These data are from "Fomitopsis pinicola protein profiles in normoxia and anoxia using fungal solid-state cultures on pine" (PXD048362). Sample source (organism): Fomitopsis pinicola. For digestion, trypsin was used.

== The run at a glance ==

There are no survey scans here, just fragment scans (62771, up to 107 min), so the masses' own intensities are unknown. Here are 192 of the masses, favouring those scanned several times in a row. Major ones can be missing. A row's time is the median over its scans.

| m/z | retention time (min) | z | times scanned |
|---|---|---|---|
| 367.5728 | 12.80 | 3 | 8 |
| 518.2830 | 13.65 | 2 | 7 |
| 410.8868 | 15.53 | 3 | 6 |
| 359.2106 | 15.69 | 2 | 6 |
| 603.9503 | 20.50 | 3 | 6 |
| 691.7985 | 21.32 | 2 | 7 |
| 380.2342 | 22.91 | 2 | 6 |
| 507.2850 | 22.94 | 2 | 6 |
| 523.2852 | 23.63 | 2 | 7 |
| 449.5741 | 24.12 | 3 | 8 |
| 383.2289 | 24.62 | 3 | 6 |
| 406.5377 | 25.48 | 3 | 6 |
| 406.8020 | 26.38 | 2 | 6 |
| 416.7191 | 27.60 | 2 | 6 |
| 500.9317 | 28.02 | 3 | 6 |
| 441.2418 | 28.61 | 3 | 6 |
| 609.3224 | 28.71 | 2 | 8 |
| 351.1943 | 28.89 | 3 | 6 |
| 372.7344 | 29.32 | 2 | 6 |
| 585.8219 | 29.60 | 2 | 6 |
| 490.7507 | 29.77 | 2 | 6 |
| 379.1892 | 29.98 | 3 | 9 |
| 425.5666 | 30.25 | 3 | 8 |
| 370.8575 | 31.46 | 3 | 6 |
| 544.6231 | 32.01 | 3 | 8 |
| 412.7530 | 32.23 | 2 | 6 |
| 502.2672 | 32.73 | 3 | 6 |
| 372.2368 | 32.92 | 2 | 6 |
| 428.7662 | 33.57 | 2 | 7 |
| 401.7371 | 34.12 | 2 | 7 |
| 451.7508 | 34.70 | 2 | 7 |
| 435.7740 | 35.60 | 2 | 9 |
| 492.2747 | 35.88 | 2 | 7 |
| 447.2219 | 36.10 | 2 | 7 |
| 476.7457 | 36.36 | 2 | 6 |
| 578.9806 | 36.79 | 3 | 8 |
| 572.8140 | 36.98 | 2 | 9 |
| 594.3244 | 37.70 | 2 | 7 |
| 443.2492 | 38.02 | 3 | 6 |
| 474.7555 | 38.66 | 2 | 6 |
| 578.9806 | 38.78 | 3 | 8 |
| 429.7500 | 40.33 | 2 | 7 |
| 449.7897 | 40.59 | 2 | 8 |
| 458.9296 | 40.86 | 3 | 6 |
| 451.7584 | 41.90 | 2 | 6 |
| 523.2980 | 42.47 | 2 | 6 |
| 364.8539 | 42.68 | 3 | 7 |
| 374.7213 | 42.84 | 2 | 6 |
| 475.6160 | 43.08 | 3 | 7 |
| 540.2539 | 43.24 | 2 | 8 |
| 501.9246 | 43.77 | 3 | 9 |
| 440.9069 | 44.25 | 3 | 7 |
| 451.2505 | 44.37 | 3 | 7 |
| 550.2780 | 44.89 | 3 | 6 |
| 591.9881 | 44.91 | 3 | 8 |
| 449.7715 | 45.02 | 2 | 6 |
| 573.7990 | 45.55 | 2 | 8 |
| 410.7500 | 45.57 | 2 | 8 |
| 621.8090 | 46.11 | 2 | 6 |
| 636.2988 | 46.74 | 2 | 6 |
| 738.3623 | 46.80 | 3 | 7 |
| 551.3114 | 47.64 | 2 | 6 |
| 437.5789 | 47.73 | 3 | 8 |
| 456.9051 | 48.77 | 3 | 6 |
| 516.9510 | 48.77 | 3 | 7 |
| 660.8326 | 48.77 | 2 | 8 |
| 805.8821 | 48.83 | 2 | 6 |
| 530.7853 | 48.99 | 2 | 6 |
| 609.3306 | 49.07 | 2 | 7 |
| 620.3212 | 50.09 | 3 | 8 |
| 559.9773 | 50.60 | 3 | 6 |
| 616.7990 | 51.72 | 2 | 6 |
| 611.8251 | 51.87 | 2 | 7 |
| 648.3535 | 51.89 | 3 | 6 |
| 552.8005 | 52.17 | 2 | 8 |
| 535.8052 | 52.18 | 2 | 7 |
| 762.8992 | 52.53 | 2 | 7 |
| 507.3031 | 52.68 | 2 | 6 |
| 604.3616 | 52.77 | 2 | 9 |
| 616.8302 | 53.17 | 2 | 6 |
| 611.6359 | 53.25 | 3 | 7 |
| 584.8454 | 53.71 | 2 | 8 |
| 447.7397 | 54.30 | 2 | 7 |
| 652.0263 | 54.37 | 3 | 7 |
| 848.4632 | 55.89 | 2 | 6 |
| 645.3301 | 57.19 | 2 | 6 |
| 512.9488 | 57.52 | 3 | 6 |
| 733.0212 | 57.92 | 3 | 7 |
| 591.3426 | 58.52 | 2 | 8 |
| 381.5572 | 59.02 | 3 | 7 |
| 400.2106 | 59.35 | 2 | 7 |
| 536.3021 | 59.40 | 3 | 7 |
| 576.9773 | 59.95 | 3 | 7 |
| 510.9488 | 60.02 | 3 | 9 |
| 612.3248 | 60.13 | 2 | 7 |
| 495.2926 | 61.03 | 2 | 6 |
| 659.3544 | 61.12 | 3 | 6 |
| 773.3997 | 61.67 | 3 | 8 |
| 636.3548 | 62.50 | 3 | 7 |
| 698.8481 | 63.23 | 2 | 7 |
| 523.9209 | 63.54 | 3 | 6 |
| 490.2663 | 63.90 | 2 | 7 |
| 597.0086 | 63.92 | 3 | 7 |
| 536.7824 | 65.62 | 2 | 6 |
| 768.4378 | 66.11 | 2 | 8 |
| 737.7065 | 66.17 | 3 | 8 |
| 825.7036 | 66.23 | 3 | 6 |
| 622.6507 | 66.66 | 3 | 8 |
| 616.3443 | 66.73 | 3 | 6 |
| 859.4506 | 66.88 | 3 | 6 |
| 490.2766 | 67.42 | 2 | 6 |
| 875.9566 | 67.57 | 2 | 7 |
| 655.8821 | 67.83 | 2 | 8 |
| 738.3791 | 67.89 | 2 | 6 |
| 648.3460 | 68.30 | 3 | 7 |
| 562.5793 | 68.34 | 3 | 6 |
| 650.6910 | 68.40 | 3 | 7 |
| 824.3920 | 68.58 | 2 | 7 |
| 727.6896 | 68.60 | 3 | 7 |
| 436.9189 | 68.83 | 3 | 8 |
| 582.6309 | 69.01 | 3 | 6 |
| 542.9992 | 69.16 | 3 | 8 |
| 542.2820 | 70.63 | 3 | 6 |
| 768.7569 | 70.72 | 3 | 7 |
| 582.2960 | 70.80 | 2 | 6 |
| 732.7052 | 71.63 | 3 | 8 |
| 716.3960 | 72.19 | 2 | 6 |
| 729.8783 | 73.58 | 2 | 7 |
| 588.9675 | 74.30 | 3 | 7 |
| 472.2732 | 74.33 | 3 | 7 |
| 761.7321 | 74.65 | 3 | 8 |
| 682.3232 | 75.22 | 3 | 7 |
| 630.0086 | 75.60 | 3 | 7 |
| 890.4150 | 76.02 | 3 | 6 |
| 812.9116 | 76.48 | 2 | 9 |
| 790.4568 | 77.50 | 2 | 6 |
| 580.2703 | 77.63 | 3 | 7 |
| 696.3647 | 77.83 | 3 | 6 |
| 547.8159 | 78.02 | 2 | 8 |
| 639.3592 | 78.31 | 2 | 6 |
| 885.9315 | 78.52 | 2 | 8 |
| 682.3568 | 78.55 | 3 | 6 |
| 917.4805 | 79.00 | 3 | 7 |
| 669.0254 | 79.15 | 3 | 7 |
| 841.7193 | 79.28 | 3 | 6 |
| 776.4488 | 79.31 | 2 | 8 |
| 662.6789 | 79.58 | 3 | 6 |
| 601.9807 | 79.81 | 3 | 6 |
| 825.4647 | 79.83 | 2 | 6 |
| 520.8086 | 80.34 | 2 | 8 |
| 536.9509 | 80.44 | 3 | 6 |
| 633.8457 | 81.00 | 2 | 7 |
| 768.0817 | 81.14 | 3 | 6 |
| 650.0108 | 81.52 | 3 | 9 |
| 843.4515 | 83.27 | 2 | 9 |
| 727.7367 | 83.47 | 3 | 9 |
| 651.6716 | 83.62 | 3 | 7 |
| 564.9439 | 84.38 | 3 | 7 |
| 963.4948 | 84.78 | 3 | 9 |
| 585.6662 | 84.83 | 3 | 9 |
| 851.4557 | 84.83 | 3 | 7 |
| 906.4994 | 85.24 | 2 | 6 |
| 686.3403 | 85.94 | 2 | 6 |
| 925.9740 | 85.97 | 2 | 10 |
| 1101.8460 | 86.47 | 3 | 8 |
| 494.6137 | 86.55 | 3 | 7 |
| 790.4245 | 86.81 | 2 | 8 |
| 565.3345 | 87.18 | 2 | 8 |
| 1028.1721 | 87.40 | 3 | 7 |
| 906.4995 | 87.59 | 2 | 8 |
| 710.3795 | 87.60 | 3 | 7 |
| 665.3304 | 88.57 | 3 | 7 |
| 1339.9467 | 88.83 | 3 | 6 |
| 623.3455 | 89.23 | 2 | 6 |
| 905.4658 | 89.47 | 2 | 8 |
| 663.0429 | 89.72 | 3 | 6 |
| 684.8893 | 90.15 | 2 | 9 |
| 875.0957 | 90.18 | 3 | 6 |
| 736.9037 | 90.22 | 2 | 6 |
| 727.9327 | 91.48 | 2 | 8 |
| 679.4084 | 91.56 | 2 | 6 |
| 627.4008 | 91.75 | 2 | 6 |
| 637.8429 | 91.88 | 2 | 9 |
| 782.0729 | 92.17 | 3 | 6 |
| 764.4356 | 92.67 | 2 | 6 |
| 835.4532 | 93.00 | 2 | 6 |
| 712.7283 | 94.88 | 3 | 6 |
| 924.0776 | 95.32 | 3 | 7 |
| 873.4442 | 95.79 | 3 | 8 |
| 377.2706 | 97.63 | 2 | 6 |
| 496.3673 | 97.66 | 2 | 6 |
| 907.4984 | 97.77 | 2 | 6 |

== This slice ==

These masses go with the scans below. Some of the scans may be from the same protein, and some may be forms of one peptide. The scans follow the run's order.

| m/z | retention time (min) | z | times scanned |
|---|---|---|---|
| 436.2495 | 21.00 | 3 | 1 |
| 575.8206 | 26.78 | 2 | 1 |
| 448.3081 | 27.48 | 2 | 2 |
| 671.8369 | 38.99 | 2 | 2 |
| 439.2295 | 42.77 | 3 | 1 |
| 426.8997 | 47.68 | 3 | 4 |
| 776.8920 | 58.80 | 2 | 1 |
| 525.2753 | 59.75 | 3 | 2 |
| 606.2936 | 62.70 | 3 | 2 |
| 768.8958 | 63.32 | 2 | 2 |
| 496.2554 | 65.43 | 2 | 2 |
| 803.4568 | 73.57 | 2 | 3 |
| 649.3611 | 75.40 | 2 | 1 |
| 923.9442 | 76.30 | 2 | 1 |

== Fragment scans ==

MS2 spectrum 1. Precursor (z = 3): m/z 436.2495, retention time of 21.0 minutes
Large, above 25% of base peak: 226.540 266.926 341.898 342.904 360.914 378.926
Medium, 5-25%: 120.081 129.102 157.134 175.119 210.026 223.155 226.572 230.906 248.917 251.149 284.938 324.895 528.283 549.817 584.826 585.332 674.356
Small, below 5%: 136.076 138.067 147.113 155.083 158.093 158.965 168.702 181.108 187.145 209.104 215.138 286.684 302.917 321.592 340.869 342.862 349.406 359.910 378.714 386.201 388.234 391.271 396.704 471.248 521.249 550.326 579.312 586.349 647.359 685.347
Hits: {"HAGILQDQLRR": "90%"}
Source protein: Mannosyltransferase (FOMPIDRAFT_143114, S8EAA4, Fomitopsis schrenkii)
What each peak is: 158.093: y1-NH3, 175.119: y1, 181.108: a2, 209.104: b2, 286.684: y4^2, 549.817: y9^2, 585.332: y10^2

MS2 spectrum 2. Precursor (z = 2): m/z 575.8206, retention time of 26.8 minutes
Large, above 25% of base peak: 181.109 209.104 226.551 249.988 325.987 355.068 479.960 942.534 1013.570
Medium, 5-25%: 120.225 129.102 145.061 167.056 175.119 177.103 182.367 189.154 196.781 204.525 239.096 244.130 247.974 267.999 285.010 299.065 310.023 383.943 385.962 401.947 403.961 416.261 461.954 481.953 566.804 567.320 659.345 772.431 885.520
Hits: {"HAGILQDQLR": "99%"}
Source protein: Mannosyltransferase (FOMPIDRAFT_143114, S8EAA4, Fomitopsis schrenkii)
What each peak is: 175.119: y1, 181.109: a2, 209.104: b2, 416.261: y3, 659.345: y5, 772.431: y6, 885.520: y7, 942.534: y8, 1013.570: y9

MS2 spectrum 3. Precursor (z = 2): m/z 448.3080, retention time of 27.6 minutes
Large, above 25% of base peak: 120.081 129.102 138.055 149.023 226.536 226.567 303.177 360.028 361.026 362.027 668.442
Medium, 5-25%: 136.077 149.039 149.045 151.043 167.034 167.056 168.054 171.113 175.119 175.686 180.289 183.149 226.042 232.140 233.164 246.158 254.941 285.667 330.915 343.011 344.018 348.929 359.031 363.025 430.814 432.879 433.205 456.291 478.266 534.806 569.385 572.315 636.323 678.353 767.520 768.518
Hits: {"KVVLPIAR": "90%"}
Source protein: AB hydrolase-1 domain-containing protein (FOMPIDRAFT_93907, S8EWU6, Fomitopsis schrenkii)
What each peak is: 175.119: y1, 246.158: y2, 456.291: y4, 569.385: y5, 668.442: y6, 767.520: y7

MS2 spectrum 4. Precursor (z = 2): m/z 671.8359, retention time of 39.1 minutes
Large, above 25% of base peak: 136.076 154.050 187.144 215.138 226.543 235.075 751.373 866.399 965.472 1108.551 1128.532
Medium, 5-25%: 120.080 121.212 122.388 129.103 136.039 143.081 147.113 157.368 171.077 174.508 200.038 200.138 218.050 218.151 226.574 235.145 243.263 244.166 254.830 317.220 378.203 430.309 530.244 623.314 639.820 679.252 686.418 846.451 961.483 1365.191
Hits: {"TIYVDQTSPYR": "99%"}
Source protein: Mannosyltransferase (FOMPIDRAFT_143114, S8EAA4, Fomitopsis schrenkii)
What each peak is: 136.076: Imm-Y, 187.144: a2, 215.138: b2, 378.203: b3, 623.314: y5, 751.373: y6, 866.399: y7, 965.472: y8, 1128.532: y9
Apparently also in the isolation window: SM(ox)FDC(cam)GAQIVAK/2 at m/z 671.81, with 147.113: y1, 218.151: y2, 235.075: b2, 317.220: y3, 686.418: y7, 846.451: y8, 961.483: y9, 1108.551: y10

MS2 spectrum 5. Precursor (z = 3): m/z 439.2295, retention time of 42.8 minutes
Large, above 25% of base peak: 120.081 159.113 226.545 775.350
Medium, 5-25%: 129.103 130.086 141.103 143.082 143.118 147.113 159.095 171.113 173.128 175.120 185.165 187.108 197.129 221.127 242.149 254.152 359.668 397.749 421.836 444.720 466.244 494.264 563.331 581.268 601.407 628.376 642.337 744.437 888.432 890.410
Hits: {"SVAAVIGHDFGSR": "99%"}
Source protein: AB hydrolase-1 domain-containing protein (FOMPIDRAFT_93907, S8EWU6, Fomitopsis schrenkii)
What each peak is: 120.081: Imm-F, 143.082: int. AA, 143.118: int. VA-CO, 159.113: a2, 171.113: int. VA, 175.120: y1, 187.108: b2, 242.149: int. VAA, 359.668: y6^2, 444.720: y8^2, 466.244: y4, 494.264: y9^2, 581.268: y5, 775.350: y7, 888.432: y8

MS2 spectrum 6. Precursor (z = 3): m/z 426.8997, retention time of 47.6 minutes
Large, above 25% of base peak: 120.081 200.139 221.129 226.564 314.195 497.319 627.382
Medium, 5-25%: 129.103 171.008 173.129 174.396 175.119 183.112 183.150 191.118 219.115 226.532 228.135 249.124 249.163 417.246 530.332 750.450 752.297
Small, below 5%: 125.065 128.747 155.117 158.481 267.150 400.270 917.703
Hits: {"TFFASLDPPRK": "90%"}
Source protein: AB hydrolase-1 domain-containing protein (FOMPIDRAFT_93907, S8EWU6, Fomitopsis schrenkii)
What each peak is: 120.081: Imm-F, 129.103: y1-H2O, 221.129: a2, 249.124: b2, 249.163: y4^2, 400.270: y3, 497.319: y4

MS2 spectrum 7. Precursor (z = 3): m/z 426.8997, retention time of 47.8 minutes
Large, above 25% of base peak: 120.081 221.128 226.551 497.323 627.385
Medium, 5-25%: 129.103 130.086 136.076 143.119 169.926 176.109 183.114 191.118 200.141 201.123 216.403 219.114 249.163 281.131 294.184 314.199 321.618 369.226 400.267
The same precursor as scan 6 and at about the same time. The peaks in common include that scan's y3, y4 and y4^2.
Hits: {"TFFASLDPPRK": "60%"}
Source protein: AB hydrolase-1 domain-containing protein (FOMPIDRAFT_93907, S8EWU6, Fomitopsis schrenkii), if the peptide is right
What each peak is: 120.081: Imm-F, 129.103: y1-H2O, 130.086: y1-NH3, 221.128: a2, 249.163: y4^2, 400.267: y3, 497.323: y4

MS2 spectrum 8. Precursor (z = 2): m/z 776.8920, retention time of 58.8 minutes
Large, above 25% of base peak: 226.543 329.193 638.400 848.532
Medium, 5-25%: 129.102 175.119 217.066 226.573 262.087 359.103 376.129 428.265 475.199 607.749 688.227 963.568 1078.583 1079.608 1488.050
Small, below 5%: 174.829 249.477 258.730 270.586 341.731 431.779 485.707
Hits: {"M(ox)NNVDDPIPIVPGR": "99%"}
Source protein: Fungal lipase-type domain-containing protein (FOMPIDRAFT_1021547, S8EM74, Fomitopsis schrenkii)
What each peak is: 175.119: y1, 262.087: b2, 329.193: y3, 359.103: b3-NH3, 376.129: b3, 428.265: y4, 475.199: b4, 638.400: y6, 688.227: b6-NH3, 848.532: y8, 963.568: y9, 1078.583: y10

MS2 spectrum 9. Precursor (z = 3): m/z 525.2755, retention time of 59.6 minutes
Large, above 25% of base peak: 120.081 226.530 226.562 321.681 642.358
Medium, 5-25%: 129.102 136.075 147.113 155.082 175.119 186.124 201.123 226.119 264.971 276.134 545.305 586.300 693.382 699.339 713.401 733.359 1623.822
Hits: {"KDWGVFQAPGALER": "90%"}
Source protein: AB hydrolase-1 domain-containing protein (FOMPIDRAFT_93907, S8EWU6, Fomitopsis schrenkii)
What each peak is: 120.081: Imm-F, 155.082: int. PG, 175.119: y1, 226.119: b2-H2O, 276.134: int. FQ, 321.681: y6^2, 545.305: y5, 586.300: b5, 642.358: y6, 713.401: y7

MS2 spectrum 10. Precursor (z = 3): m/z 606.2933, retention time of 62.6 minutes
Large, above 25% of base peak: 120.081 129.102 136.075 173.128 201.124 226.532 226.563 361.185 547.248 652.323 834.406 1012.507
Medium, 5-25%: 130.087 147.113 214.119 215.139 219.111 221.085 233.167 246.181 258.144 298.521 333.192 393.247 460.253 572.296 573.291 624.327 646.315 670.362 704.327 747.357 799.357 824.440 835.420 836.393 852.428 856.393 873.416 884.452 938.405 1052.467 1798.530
Hits: {"SRGFGFISMSTVDEAGR": "90%"}
Source protein: RRM domain-containing protein (FOMPIDRAFT_1022487, S8EIH4, Fomitopsis schrenkii)
What each peak is: 120.081: Imm-F, 547.248: y5, 624.327: a6, 646.315: y6, 652.323: b6, 747.357: y7, 824.440: a8, 834.406: y8, 835.420: b8-NH3, 852.428: b8, 1052.467: y10

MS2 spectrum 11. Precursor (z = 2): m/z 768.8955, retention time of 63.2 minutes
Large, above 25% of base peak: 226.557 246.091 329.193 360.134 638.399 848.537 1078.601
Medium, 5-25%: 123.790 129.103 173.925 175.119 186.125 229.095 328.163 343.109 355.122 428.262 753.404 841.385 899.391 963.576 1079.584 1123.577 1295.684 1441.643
Compared with scan 8, the neutral mass is about 15.99 Da lighter. The peaks in common include scan 8's y1, y3, y4, y6, y8 and y10. Shifted by that mass: scan 8's b2 to 246.091, b3 to 360.134.
Hits: {"MNNVDDPIPIVPGR": "99%"}
Source protein: Fungal lipase-type domain-containing protein (FOMPIDRAFT_1021547, S8EM74, Fomitopsis schrenkii)
What each peak is: 175.119: y1, 229.095: int. NN, 246.091: b2, 328.163: int. NNV, 329.193: y3, 343.109: b3-NH3, 360.134: b3, 428.262: y4, 638.399: y6, 848.537: y8, 899.391: b8, 1078.601: y10

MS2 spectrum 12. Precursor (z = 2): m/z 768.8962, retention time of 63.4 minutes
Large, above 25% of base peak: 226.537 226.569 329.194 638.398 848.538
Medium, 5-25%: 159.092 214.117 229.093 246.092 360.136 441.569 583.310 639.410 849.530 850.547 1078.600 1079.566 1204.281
Same precursor as scan 11 and at about the same time. Recurring here: scan 11's b2, b3, y3, y6, y8 and y10.
Hits: {"MNNVDDPIPIVPGR": "90%"}
Source protein: Fungal lipase-type domain-containing protein (FOMPIDRAFT_1021547, S8EM74, Fomitopsis schrenkii)
What each peak is: 246.092: b2, 329.194: y3, 360.136: b3, 638.398: y6, 848.538: y8, 1078.600: y10

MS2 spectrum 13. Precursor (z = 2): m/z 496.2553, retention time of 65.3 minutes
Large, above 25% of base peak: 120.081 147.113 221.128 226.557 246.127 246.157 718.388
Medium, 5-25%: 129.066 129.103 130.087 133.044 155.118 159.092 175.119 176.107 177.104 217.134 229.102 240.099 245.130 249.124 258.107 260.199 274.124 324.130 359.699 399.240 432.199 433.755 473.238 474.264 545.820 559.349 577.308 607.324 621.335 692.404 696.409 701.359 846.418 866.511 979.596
Hits: {"C(cam)LPFLDAR": "99%"}
Source protein: Mannosyltransferase (FOMPIDRAFT_143114, S8EAA4, Fomitopsis schrenkii)
What each peak is: 120.081: Imm-F, 133.044: a1, 175.119: y1, 217.134: int. PF-CO, 245.130: int. PF, 246.127: a2, 246.157: y2, 274.124: b2, 359.699: y6^2, 473.238: int. PFLD, 474.264: y4, 621.335: y5, 701.359: y6-NH3, 718.388: y6
Apparently also in the isolation window: TFEQLGLHADLLK/3 at m/z 495.61, with 147.113: y1, 249.124: b2, 260.199: y2, 559.349: y5, 696.409: y6, 866.511: y8, 979.596: y9

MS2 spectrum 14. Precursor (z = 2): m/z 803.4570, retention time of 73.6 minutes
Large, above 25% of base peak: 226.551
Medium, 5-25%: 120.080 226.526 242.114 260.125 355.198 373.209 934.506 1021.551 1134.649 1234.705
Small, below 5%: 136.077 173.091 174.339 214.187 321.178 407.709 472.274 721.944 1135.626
Hits: {"TASIVLSATQSIISSK": "90%"}
Source protein: Fungal lipase-type domain-containing protein (FOMPIDRAFT_1021547, S8EM74, Fomitopsis schrenkii)
What each peak is: 173.091: b2, 242.114: b3-H2O, 260.125: b3, 321.178: y3, 355.198: b4-H2O, 373.209: b4, 472.274: b5, 934.506: y9, 1021.551: y10, 1134.649: y11

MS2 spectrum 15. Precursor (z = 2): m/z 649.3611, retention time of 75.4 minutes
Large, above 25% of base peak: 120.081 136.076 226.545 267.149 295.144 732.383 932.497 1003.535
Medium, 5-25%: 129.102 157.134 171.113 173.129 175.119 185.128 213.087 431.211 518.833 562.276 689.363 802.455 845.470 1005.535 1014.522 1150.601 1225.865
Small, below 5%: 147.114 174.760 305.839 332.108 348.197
Hits: {"LAVPDIPTAWSK": "90%"}
Source protein: NADP-dependent oxidoreductase domain-containing protein (FOMPIDRAFT_1133350, S8DUR5, Fomitopsis schrenkii)
What each peak is: 129.102: y1-H2O, 147.114: y1, 157.134: a2, 185.128: b2, 689.363: y6, 802.455: y7, 1014.522: y9
Apparently also in the isolation window: FFASLGLNC(cam)IR/2 at m/z 649.34, with 175.119: y1, 295.144: b2, 562.276: y4, 732.383: y6, 845.470: y7, 932.497: y8, 1003.535: y9, 1150.601: y10

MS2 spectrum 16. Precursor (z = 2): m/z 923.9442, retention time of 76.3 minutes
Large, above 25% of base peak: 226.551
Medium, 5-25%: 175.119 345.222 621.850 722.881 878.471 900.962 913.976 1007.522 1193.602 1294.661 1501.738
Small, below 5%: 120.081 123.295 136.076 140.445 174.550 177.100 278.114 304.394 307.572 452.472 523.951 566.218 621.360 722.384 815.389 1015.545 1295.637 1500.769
Hits: {"GYGFQTWETSPAYAIR": "90%"}
Source protein: Mannosyltransferase (FOMPIDRAFT_143114, S8EAA4, Fomitopsis schrenkii)
What each peak is: 120.081: Imm-F, 136.076: Imm-Y, 175.119: y1, 278.114: b3, 878.471: y8, 1007.522: y9, 1193.602: y10, 1294.661: y11

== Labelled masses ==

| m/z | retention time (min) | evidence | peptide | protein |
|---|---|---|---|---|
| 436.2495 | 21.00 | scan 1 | HAGILQDQLRR | Mannosyltransferase (S8EAA4) |
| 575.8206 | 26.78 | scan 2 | HAGILQDQLR | Mannosyltransferase (S8EAA4) |
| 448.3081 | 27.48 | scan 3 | KVVLPIAR | AB hydrolase-1 domain-containing protein (S8EWU6) |
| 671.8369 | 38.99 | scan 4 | TIYVDQTSPYR | Mannosyltransferase (S8EAA4) |
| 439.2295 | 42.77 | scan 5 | SVAAVIGHDFGSR | AB hydrolase-1 domain-containing protein (S8EWU6) |
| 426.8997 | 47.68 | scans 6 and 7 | TFFASLDPPRK | AB hydrolase-1 domain-containing protein (S8EWU6) |
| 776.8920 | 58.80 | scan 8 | M(ox)NNVDDPIPIVPGR | Fungal lipase-type domain-containing protein (S8EM74) |
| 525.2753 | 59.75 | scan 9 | KDWGVFQAPGALER | AB hydrolase-1 domain-containing protein (S8EWU6) |
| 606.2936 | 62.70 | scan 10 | SRGFGFISMSTVDEAGR | RRM domain-containing protein (S8EIH4) |
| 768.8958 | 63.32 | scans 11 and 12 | MNNVDDPIPIVPGR | Fungal lipase-type domain-containing protein (S8EM74) |
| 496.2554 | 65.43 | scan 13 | C(cam)LPFLDAR | Mannosyltransferase (S8EAA4) |
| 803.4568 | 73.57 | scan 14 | TASIVLSATQSIISSK | Fungal lipase-type domain-containing protein (S8EM74) |
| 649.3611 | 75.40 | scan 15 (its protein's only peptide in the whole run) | LAVPDIPTAWSK | NADP-dependent oxidoreductase domain-containing protein (S8DUR5) (rests on one peptide) |
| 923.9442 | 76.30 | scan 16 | GYGFQTWETSPAYAIR | Mannosyltransferase (S8EAA4) |

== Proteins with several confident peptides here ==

- Scans 1, 2, 4, 13 and 16: 5 peptides of Mannosyltransferase (FOMPIDRAFT_143114, S8EAA4, Fomitopsis schrenkii). These scans cover residues 29-39, 88-103, 357-367 and 629-636 of its 683 residues.
- Scans 3, 5, 6 and 9: 4 peptides of AB hydrolase-1 domain-containing protein (FOMPIDRAFT_93907, S8EWU6, Fomitopsis schrenkii). These scans cover residues 49-56, 111-123, 175-185 and 327-340 of its 390 residues. Scan 7 may belong here too.
- Scans 8, 11, 12 and 14: 2 peptides of Fungal lipase-type domain-containing protein (FOMPIDRAFT_1021547, S8EM74, Fomitopsis schrenkii). These scans cover residues 163-178 and 241-254 of its 320 residues.